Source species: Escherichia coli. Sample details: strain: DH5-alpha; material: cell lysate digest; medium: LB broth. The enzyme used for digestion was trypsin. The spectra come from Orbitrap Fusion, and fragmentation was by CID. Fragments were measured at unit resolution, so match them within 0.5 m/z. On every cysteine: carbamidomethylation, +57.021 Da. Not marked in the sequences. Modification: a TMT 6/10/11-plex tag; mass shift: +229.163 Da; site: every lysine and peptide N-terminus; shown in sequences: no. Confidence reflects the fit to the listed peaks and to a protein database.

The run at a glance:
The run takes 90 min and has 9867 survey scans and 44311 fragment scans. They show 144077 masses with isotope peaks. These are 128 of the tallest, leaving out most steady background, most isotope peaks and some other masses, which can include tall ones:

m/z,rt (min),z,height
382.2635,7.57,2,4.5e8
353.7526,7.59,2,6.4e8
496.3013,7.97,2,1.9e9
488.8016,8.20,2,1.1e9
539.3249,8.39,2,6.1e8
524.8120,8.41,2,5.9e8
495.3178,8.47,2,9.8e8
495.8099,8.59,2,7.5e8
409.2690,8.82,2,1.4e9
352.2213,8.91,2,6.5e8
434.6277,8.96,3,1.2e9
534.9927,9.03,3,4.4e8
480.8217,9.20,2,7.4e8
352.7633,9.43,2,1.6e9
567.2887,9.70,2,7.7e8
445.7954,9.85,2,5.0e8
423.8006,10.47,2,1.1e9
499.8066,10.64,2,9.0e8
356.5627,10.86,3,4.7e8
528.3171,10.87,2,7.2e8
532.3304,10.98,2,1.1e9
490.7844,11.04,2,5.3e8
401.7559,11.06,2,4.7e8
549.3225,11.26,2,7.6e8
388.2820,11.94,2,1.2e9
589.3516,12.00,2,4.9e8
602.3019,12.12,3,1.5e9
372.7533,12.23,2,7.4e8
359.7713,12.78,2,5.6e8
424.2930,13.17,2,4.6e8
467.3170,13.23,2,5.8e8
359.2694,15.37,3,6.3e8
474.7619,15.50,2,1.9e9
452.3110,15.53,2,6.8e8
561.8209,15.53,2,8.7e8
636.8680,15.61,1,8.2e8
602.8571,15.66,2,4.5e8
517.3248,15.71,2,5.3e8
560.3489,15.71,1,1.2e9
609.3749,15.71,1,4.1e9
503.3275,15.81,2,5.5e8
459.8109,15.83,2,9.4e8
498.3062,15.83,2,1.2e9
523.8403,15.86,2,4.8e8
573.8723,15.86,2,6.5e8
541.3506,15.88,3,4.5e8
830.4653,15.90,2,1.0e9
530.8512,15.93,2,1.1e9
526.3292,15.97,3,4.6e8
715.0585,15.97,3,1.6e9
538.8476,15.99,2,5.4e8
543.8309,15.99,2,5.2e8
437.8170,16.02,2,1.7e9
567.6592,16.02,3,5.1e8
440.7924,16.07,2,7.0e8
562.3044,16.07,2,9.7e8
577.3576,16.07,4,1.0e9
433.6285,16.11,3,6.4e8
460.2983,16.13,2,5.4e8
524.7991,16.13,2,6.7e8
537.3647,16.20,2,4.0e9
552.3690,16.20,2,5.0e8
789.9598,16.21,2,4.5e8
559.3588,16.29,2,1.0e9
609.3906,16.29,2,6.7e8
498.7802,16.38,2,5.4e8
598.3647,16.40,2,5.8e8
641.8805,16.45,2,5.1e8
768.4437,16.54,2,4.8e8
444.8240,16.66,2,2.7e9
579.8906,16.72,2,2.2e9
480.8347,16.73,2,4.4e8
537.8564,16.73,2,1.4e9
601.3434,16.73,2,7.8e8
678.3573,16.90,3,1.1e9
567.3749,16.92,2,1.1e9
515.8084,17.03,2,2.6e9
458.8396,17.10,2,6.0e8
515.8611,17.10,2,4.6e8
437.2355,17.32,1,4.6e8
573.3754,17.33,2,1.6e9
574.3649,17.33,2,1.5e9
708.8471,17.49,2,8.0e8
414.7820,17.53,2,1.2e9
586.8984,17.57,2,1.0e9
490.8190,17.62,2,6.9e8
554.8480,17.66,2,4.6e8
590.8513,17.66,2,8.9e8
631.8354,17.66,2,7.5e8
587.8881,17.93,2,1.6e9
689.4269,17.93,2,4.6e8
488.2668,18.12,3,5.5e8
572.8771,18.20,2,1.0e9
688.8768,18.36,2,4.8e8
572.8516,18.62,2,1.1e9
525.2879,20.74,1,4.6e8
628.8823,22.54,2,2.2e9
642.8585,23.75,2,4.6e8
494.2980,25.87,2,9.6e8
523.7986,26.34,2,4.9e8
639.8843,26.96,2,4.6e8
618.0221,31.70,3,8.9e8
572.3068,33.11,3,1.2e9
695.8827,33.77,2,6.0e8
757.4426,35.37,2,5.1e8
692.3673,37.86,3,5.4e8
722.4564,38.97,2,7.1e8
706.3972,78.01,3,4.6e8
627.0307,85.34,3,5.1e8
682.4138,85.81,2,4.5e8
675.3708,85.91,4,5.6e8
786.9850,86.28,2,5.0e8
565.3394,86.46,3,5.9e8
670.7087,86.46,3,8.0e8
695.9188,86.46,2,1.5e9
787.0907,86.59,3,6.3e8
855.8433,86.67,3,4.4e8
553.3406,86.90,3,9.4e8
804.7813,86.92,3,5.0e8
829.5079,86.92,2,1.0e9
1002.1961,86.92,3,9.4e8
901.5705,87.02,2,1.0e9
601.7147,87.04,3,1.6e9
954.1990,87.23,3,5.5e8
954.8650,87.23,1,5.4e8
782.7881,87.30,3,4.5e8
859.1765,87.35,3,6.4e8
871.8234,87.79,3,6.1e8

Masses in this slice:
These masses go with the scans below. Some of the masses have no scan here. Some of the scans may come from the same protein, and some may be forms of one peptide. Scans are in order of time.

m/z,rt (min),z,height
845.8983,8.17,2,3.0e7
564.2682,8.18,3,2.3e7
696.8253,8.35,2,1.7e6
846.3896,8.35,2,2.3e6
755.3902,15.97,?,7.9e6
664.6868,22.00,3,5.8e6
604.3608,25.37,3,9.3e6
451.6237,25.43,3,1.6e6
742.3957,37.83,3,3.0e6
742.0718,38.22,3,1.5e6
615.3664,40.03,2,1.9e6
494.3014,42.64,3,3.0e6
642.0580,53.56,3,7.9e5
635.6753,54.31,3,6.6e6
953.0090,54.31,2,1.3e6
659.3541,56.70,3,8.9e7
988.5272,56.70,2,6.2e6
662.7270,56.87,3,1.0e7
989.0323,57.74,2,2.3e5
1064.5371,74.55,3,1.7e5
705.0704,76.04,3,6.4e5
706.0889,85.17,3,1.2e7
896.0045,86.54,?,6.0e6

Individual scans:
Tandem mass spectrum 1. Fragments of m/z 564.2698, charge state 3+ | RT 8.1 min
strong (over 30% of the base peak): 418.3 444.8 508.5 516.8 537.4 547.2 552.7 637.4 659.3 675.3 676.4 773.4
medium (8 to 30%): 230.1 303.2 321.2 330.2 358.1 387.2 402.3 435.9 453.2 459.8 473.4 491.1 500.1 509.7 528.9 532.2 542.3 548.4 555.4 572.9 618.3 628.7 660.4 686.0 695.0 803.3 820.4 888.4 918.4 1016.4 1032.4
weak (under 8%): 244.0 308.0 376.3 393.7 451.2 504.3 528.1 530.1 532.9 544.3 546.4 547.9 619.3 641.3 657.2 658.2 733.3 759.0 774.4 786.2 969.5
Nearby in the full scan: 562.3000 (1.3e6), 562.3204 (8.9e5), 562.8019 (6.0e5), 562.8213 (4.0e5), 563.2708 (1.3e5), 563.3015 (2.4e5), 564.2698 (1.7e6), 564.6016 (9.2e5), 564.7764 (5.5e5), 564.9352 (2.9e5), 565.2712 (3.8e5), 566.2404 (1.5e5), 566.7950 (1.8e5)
Peaks accounted for: y2 +QR (303.2); y3 +D (418.3); y4 +E (547.2); y5 +A (618.3); y6 +G (675.3); y7 +Q (803.3); y7++ (402.3); y8 +D (918.4); y8++ (459.8); y9 +N (1032.4); y9++ (516.8); b5 (659.3); b6 +N (773.4); b6++ (387.2); b7 +D (888.4); b7++ (444.8); b8 +Q (1016.4); b9++ +G (537.4); b10++ +A (572.9); b11++ +E (637.4); b12++ +D (695.0); b13++ +Q (759.0); y4-NH3 (530.1); y6-H2O (657.2); y6-NH3 (658.2); b4-H2O (542.3); b5-H2O (641.3); b7-H2O++ (435.9); y5 isotope (619.3); b5 isotope (660.4); y6 isotope (676.4); b6 isotope (774.4)
Plausible peptides:
  GGESVNDQGAEDQR | 99%

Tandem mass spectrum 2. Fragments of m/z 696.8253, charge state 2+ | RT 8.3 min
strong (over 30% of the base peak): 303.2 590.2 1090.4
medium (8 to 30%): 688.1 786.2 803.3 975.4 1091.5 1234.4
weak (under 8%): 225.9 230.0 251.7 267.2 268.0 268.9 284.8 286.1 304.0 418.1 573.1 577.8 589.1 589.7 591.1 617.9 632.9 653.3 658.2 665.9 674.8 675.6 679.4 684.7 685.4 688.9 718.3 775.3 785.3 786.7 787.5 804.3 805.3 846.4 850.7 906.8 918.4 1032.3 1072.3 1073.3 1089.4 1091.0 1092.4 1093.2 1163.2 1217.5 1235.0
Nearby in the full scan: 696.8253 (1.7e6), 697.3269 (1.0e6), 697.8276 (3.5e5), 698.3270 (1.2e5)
Peaks accounted for: y2 +QR (303.2); y3 +D (418.1); y7 (803.3); y9 +ND (1032.3); b3 +MND (590.2); b4 +Q (718.3); b5 +G (775.3); b6 +A (846.4); b7 +E (975.4); b8 +D (1090.4); y2-NH3 (286.1); y7-H2O (785.3); y7-NH3 (786.2); b8-H2O (1072.3); b8-NH3 (1073.3); precursor-H2O++ (688.1); b3 isotope (591.1); y7 isotope (804.3)
Plausible peptides:
  MNDQGAEDQR | 99%

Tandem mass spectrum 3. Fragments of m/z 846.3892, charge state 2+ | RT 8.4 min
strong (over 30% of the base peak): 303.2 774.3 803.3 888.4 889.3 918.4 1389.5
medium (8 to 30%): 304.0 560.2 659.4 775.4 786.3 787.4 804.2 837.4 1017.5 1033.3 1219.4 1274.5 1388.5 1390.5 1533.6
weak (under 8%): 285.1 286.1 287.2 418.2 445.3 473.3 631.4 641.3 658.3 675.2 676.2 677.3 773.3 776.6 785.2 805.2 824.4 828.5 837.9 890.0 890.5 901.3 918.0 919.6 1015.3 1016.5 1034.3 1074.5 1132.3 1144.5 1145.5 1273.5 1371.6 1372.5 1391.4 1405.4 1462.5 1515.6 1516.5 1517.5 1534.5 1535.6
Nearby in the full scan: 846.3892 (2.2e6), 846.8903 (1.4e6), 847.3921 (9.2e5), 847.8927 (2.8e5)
Against scan 1, this peptide measures about 0.98 Da heavier. Recurring here: scan 1's b5, y2, y3, y6, y7 and y8.
Peaks accounted for: y2 +QR (303.2); y3 +D (418.2); y6 +GAE (675.2); y7 +Q (803.3); y8 +D (918.4); y9 +N[Deamidated] (1033.3); y10 +V (1132.3); y11 +S (1219.4); y13 +GE (1405.4); b3 +GGE (473.3); b4 +S (560.2); b5 +V (659.4); b6 +N[Deamidated] (774.3); b7 +D (889.3); b8 +Q (1017.5); b9 +G (1074.5); b10 +A (1145.5); b11 +E (1274.5); b12 +D (1389.5); b13 +Q (1517.5); y2-H2O (285.1); y2-NH3 (286.1); y6-NH3 (658.3); y7-H2O (785.2); y7-NH3 (786.3); y8-NH3 (901.3); y9-H2O (1015.3); y13-NH3 (1388.5); b5-H2O (641.3); b12-H2O (1371.6); a3 (445.3); a5 (631.4); precursor-H2O++ (837.4); y6 isotope (676.2); b6 isotope (775.4); y7-NH3 isotope (787.4); y8 isotope (919.6); y9 isotope (1034.3); b12 isotope (1390.5)
Plausible peptides:
  GGESVN[Deamidated]DQGAEDQR | 95%

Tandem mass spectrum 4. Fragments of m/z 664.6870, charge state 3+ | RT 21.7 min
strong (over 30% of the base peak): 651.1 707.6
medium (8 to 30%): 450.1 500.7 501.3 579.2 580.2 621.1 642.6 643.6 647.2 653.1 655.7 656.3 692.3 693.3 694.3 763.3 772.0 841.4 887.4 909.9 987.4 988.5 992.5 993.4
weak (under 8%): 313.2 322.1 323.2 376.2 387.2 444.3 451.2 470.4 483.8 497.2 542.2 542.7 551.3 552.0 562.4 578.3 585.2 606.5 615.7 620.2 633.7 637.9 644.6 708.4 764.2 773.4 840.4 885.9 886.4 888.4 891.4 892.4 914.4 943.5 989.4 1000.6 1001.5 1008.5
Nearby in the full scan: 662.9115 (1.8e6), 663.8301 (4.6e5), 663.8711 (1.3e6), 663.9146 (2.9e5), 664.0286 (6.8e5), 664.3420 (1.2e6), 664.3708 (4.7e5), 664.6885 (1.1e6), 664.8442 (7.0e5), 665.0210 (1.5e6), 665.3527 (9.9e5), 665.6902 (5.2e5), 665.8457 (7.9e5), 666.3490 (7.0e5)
Peaks accounted for: y2 +M[Oxidation]R (322.1); y3 +Q (450.1); y4 +E (579.2); y5 +I (692.3); y6 +A (763.3); y7 +Q (891.4); y8 +T (992.5); b7 (773.4); b8 +N (887.4); b9 +I (1000.6); b9++ (500.7); b12++ +TQA (651.1); b13++ +I (707.6); b14++ +E (772.0); b16++ +QM[Oxidation] (909.9); y4 isotope (580.2); y6 isotope (764.2); b8 isotope (888.4)
Plausible peptides:
  AAGATTANITQAIEQM[Oxidation]R | 99%

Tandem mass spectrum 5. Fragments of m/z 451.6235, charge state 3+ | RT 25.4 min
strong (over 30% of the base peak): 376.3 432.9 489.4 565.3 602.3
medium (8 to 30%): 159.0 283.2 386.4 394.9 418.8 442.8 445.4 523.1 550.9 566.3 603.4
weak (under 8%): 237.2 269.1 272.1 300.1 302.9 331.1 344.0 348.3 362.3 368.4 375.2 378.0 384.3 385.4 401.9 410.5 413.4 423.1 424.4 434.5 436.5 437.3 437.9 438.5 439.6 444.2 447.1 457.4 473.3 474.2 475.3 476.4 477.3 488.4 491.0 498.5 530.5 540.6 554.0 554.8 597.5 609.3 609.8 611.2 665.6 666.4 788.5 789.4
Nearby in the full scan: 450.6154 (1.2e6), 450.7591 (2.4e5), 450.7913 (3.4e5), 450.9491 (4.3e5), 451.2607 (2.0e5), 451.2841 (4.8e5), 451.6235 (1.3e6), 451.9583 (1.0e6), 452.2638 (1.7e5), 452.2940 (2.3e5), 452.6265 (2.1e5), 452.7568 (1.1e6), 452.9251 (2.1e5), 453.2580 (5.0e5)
Peaks accounted for: y1 +K (376.3); y3 +LI (602.3); y4 +W (788.5); y4++ (394.9); b1 +T (331.1); b3 +PH (565.3); b3++ (283.2); b5++ +WL (432.9); y2 or b6++ (489.4); imm(W) (159.0); b3 isotope (566.3); y3 isotope (603.4)
Plausible peptides:
  TPHWLIK | 95%

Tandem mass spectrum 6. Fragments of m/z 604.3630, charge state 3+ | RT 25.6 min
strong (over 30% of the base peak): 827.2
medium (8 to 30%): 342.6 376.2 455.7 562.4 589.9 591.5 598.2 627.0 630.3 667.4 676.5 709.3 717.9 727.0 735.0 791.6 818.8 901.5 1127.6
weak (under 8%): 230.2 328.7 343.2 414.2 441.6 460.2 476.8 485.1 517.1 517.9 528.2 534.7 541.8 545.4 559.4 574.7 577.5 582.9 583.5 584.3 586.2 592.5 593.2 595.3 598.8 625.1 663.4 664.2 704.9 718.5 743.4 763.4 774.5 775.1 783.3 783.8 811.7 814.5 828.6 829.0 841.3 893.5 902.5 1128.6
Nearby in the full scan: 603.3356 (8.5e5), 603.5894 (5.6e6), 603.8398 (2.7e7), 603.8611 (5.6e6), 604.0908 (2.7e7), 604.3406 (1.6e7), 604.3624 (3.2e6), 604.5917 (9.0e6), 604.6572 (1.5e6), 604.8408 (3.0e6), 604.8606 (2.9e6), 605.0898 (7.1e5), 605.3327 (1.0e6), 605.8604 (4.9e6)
Peaks accounted for: y4 (460.2); y5 +V (559.4); y6 +A (630.3); y7 +L (743.4); y8 +A (814.5); y9 +S (901.5); y11 +PE (1127.6); y14++ +ANR (735.0); b1 +L (343.2); b2 +A (414.2); b4++ +NR (342.6); b6++ +PE (455.7); b9++ +SAL (591.5); b10++ +A (627.0); b11++ +V (676.5); b12++ +T (727.0); b14++ +LA (818.8); b6-NH3 (893.5); b12-H2O++ (717.9); b4-NH3 or b11-H2O++ (667.4); y9 isotope (902.5); y11 isotope (1128.6)
Plausible peptides:
  LANRPESALAVTLAR | 99%

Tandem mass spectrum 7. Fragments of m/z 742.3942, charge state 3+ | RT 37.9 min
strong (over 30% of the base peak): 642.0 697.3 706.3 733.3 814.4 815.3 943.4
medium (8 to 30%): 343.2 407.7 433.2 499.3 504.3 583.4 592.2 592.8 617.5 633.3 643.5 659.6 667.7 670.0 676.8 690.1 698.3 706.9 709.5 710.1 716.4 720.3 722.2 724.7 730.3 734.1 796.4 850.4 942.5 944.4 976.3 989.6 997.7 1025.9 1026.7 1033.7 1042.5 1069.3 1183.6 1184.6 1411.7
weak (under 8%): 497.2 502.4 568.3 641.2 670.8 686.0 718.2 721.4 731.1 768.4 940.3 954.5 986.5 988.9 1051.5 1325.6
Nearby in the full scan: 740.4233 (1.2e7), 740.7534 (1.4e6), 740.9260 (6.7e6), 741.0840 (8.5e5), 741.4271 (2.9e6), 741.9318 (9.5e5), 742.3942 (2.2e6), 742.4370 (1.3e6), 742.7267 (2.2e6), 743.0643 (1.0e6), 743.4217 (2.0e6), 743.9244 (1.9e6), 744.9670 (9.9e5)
Peaks accounted for: y4 (502.4); y7 +PSQ (814.4); y7++ (407.7); y8 +Q[Deamidated] (943.4); y9 +V (1042.5); y18++ (942.5); b1 +L (343.2); b3 +PQ (568.3); b5 +VE (796.4); b7 +GT (954.5); b10 +GGD (1183.6); b10++ (592.2); b11++ +V (642.0); b12 +Q[Deamidated] (1411.7); b12++ (706.3); b18++ (1025.9); b9-NH3 (1051.5); b10-H2O++ (583.4); b12-H2O++ (697.3); a5 (768.4); y7 isotope (815.3); y8 isotope (944.4); b10 isotope (1184.6)
Plausible peptides:
  LPQVEGTGGDVQ[Deamidated]PSQDLVR | 95%

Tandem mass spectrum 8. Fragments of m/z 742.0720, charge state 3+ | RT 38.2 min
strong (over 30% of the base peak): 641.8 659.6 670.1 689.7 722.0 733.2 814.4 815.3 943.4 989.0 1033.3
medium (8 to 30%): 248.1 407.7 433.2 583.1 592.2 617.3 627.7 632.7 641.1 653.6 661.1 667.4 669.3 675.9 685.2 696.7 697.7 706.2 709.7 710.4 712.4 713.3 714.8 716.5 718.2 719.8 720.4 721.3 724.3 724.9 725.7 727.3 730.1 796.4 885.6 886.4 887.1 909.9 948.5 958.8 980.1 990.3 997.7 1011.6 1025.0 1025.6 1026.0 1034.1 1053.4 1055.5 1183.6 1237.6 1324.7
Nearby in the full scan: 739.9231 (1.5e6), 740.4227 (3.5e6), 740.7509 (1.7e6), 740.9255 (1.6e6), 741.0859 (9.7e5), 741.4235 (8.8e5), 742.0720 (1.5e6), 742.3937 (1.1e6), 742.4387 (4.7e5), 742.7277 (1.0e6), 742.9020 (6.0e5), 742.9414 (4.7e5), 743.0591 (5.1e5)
Against scan 7, this peptide measures about 0.97 Da lighter. Recurring here: scan 7's b10, b10++, b11++, b18++, y7 and y7++.
Peaks accounted for: y7 (814.4); y7++ (407.7); y14++ (714.8); b4 (667.4); b8 (1011.6); b10 +GD (1183.6); b10++ (592.2); b11++ +V (641.8); b18++ (1025.6); b5 or y7-H2O (796.4)
Plausible peptides:
  LPQVEGTGGDVQPSQDLVR | 90%

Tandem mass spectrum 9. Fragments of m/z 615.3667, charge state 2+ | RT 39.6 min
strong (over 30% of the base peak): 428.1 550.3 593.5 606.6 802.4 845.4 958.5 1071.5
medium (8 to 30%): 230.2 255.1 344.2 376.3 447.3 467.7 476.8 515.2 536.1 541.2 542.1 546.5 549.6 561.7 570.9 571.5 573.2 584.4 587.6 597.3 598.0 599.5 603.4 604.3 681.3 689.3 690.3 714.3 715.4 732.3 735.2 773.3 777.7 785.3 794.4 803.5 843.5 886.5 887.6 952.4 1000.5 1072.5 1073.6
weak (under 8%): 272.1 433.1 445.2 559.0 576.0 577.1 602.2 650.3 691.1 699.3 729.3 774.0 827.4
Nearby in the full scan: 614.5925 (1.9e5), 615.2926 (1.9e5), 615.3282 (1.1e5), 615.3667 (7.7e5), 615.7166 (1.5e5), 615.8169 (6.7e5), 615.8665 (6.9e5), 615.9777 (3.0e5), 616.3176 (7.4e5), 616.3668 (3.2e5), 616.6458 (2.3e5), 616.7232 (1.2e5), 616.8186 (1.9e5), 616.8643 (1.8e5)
Peaks accounted for: y2 +PR (272.1); y5 +TLL (599.5); y7 +TW (886.5); b1 +N (344.2); b2 +T (445.2); b4 +WT (732.3); b5 +L (845.4); b6 +L (958.5); y2-NH3 (255.1); b2-NH3 (428.1); b4-H2O (714.3); b5-H2O (827.4); a3 (603.4); precursor-H2O++ (606.6); y7 isotope (887.6)
Plausible peptides:
  NTWTLLPR | 99%

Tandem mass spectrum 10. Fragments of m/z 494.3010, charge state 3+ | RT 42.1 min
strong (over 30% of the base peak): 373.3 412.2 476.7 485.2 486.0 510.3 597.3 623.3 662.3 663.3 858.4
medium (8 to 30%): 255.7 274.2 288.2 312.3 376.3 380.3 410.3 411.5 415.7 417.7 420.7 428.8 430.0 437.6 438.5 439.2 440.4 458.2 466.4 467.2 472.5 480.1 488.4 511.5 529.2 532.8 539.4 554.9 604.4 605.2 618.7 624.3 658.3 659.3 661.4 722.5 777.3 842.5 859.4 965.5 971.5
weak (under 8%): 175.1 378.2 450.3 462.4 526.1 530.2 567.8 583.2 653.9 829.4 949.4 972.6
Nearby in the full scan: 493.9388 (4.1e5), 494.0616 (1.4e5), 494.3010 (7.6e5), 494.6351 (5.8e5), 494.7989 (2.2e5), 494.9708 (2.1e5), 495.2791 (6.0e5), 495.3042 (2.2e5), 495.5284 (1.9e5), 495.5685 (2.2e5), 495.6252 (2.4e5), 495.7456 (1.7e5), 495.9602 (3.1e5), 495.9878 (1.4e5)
Peaks accounted for: y1 +R (175.1); y2 +V (274.2); y3 +V (373.3); y4 +H (510.3); y4++ (255.7); y5 +L (623.3); y5++ (312.3); y6 +V (722.5); y7++ +P (410.3); y8++ +G (439.2); b2 +EV (458.2); b3 +F (605.2); b4 +G (662.3); b5++ +P (380.3); b6 +V (858.4); b7 +L (971.5); b7++ (486.0); b8++ +H (554.9); b9++ +V (604.4); b10++ +V (653.9); b6-H2O++ (420.7); precursor-H2O+++ (488.4); y4 isotope (511.5); y5 isotope (624.3); b4 isotope (663.3); b6 isotope (859.4); b7 isotope (972.6)
Plausible peptides:
  EVFGPVLHVVR | 99%

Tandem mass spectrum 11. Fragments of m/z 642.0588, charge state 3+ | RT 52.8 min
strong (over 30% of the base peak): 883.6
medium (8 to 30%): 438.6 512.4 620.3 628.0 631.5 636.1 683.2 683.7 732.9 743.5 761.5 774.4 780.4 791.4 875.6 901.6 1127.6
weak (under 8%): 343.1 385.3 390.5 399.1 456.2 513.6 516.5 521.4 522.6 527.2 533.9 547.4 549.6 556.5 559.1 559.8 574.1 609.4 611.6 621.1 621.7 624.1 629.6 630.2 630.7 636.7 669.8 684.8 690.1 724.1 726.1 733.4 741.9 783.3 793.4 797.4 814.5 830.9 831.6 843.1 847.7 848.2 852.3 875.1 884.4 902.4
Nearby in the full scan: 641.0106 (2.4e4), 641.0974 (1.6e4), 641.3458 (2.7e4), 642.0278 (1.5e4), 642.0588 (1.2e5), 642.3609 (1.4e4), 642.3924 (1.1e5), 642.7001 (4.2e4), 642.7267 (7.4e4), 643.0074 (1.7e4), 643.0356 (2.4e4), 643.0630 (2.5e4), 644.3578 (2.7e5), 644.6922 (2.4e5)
Against scan 6, this peptide measures about 113.09 Da heavier. Recurring here: that scan's b1, y7, y8, y9 and y11. Shifted by that mass, divided by the ion's charge: scan 6's b6++ to 512.4 (b7++ here), b10++ to 683.7 (b11++ here), b11++ to 732.9 (b12++ here), b14++ to 875.6 (b15++ here), y14++ to 791.4 (y15++ here).
Peaks accounted for: y7 (743.5); y8 +A (814.5); y9 +S (901.6); y11 +PE (1127.6); y15++ (791.4); b1 +L (343.1); b7++ (512.4); b11++ (683.7); b12++ +V (732.9); b15++ +TLA (875.6); y9-H2O (883.6); b5-NH3 (780.4); b13-H2O++ (774.4); precursor-H2O+++ (636.1); y9-H2O isotope (884.4)
Plausible peptides:
  LLANRPESALAVTLAR | 99%

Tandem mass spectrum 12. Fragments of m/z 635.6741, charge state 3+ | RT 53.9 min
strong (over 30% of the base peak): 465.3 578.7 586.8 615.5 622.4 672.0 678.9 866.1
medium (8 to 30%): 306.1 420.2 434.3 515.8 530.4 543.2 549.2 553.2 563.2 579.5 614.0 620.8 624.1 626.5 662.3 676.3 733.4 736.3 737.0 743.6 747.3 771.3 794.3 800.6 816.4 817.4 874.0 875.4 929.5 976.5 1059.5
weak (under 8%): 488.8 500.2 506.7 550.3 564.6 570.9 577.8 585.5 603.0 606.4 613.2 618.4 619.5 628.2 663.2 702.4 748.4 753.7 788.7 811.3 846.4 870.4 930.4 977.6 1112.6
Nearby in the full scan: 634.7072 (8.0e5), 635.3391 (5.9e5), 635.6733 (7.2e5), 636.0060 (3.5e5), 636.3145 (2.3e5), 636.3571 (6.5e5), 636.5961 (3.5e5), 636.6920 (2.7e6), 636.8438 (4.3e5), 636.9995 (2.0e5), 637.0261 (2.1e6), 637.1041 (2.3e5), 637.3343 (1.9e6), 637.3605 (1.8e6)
Peaks accounted for: y2 +MR (306.1); y4 +EQ (563.2); y5 +I (676.3); y6 +A (747.3); y7 +Q (875.4); y8 +T (976.5); y8++ (488.8); b6 (702.4); b7 +N (816.4); b8 +I (929.5); b8++ (465.3); b9++ +T (515.8); b11++ +QA (615.5); b12++ +I (672.0); b13++ +E (736.3); b14++ +Q (800.6); b15++ +M (866.1); b5-H2O (613.2); b9-H2O++ (506.7); b10-H2O++ (570.9); b11-H2O++ (606.4); y6 isotope (748.4); b8 isotope (930.4); y8 isotope (977.6)
Plausible peptides:
  AGATTANITQAIEQMR | 99%

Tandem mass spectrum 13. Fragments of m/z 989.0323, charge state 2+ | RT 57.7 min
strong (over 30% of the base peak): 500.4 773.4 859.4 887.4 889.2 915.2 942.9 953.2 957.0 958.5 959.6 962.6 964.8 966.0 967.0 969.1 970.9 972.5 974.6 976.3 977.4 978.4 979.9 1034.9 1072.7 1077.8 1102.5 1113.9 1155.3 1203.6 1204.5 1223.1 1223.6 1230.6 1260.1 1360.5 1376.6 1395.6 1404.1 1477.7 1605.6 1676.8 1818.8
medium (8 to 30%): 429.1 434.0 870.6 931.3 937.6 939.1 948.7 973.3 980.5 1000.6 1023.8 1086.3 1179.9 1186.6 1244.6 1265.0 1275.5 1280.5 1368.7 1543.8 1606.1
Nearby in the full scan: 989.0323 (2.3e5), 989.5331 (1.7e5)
Compared with scan 4, this peptide measures about 14.99 Da lighter. Recurring here: that scan's b7, b8 and b9. Moved by the same mass: that scan's y8 to 977.4.
Peaks accounted for: y3 +QMR (434.0); y8 (977.4); y10 +NI (1204.5); y11 +A (1275.5); y12 +T (1376.6); y13 +T (1477.7); y15 +GA (1605.6); y16 +A (1676.8); b3 +AAG (429.1); b4 +A (500.4); b7 +TTA (773.4); b8 +N (887.4); b9 +I (1000.6); b11 +TQ[Deamidated] (1230.6); b14 +AIE (1543.8); y10-H2O (1186.6); precursor-H2O++ (979.9); y8 isotope (978.4)
Plausible peptides:
  AAGATTANITQ[Deamidated]AIEQMR | 85%

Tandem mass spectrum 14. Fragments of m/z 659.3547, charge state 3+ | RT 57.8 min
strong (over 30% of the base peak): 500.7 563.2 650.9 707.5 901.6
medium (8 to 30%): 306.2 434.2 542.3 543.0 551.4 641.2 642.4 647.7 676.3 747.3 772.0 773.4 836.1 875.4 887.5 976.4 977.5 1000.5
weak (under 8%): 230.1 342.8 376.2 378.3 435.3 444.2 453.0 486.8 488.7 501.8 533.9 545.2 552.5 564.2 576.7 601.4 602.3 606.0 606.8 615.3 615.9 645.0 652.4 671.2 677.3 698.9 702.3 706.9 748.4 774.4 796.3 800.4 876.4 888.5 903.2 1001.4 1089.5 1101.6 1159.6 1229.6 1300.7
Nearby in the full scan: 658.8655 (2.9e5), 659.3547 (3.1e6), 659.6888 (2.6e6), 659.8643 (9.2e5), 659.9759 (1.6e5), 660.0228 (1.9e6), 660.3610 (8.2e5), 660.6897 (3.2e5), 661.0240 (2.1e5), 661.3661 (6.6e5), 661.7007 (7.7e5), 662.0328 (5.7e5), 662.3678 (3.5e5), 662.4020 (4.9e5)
Against scan 13, this peptide measures about 1.01 Da lighter. Shared peaks include that scan's b7, b8, b9 and y3.
Peaks accounted for: y2 +MR (306.2); y3 +Q (434.2); y4 +E (563.2); y5 +I (676.3); y6 +A (747.3); y7 +Q (875.4); y8 +T (976.4); y8++ (488.7); y9 +I (1089.5); y10++ +N (602.3); b5 (601.4); b6 +T (702.3); b7 +A (773.4); b8 +N (887.5); b8++ (444.2); b9 +I (1000.5); b9++ (500.7); b10 +T (1101.6); b10++ (551.4); b11 +Q (1229.6); b11++ (615.3); b12 +A (1300.7); b12++ (650.9); b13++ +I (707.5); b14++ +E (772.0); b15++ +Q (836.1); b16++ +M (901.6); b10-H2O++ (542.3); y4 isotope (564.2); y5 isotope (677.3); y6 isotope (748.4); y7 isotope (876.4); b8 isotope (888.5); y8 isotope (977.5); b9 isotope (1001.4)
Plausible peptides:
  AAGATTANITQAIEQMR | 99%

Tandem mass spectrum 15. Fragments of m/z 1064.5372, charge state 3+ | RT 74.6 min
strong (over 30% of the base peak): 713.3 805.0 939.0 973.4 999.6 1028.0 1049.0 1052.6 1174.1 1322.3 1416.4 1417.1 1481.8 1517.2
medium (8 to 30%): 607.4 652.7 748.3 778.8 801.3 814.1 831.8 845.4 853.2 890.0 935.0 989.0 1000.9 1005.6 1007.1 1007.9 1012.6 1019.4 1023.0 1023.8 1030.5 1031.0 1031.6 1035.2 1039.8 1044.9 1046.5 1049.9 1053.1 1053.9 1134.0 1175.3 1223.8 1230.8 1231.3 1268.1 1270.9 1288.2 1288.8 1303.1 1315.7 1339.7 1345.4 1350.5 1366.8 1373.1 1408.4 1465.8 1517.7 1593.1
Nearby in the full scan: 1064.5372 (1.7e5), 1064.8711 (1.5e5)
Peaks accounted for: y9 (973.4); y10 +G (1030.5); y23++ (1288.2); y25++ +WA (1417.1); b5 (801.3); b11++ (748.3); b12++ +L (805.0); b15++ +CTQ (999.6); b18++ +YGE (1174.1); b19++ +L (1230.8); y10-H2O (1012.6)
Plausible peptides:
  EWAANRPELQALCTQYGELAQAGTQR picked at isotope +1 | 30%
  EWAANRPELQALCTQYGELAQ[Deamidated]AGTQR | 20%
  EWAANRPELQALCTQYGELAQAGTQ[Deamidated]R | 15%

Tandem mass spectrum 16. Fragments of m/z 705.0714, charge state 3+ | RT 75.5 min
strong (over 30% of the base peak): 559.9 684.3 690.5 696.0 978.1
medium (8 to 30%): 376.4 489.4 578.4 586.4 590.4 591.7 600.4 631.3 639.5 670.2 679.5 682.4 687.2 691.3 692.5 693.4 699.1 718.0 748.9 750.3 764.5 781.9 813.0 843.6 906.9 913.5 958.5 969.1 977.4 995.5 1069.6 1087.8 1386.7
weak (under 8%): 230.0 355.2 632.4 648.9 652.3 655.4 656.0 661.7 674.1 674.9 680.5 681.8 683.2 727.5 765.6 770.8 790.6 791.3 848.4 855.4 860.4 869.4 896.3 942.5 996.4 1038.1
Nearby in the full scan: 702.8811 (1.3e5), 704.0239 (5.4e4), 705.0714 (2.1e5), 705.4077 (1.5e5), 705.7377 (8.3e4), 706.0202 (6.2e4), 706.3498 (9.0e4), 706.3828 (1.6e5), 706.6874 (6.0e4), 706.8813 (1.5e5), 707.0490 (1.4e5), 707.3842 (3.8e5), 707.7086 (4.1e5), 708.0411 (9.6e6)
Peaks accounted for: y1 +K (376.4); y2 +L (489.4); y3 +T (590.4); y4 +H (727.5); y6 +AD (913.5); y8++ +EI (578.4); b5 (843.6); b6 +D (958.5); b7 +E (1087.8); b10 +IAD (1386.7); b12++ +HT (813.0); b13++ +L (869.4); b7-H2O (1069.6); precursor-H2O+++ (699.1)
Plausible peptides:
  VLCLQDEIADHTLK | 99%

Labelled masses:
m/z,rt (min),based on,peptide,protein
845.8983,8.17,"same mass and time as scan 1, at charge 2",GGESVNDQGAEDQR,clpB
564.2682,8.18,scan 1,GGESVNDQGAEDQR,clpB
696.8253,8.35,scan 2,MNDQGAEDQR,a variant or close relative of clpB
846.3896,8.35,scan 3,GGESVN[Deamidated]DQGAEDQR,clpB
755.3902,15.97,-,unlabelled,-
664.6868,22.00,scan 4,AAGATTANITQAIEQM[Oxidation]R,clpB
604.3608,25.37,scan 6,LANRPESALAVTLAR,putA
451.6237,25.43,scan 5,TPHWLIK,putA
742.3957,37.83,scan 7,LPQVEGTGGDVQ[Deamidated]PSQDLVR,clpB
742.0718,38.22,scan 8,LPQVEGTGGDVQPSQDLVR,clpB
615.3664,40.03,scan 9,NTWTLLPR,putA
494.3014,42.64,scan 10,EVFGPVLHVVR,putA
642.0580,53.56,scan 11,LLANRPESALAVTLAR,putA
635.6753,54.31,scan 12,AGATTANITQAIEQMR,clpB
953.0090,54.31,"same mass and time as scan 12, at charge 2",AGATTANITQAIEQMR,clpB
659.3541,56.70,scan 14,AAGATTANITQAIEQMR,clpB
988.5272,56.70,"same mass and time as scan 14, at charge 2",AAGATTANITQAIEQMR,clpB
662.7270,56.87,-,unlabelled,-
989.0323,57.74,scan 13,AAGATTANITQ[Deamidated]AIEQMR,clpB
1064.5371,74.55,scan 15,EWAANRPELQALCTQYGELAQAGTQR picked at isotope +1 (only a guess),"putA, if the peptide is right"
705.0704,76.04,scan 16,VLCLQDEIADHTLK,putA
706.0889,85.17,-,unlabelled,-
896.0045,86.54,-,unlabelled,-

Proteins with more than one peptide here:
- Scans 1, 2, 3, 4, 7, 8, 12, 13 and 14: 5 peptides of Chaperone protein ClpB (clpB, P63285) or of its close relatives.
- Scans 5, 6, 9, 10, 11 and 16: 6 peptides of Bifunctional protein PutA (putA, P09546). These scans cover residues 28-34, 922-935, 1018-1028, 1109-1124 and 1183-1190 of its 1320 residues. Scan 15 may belong here too.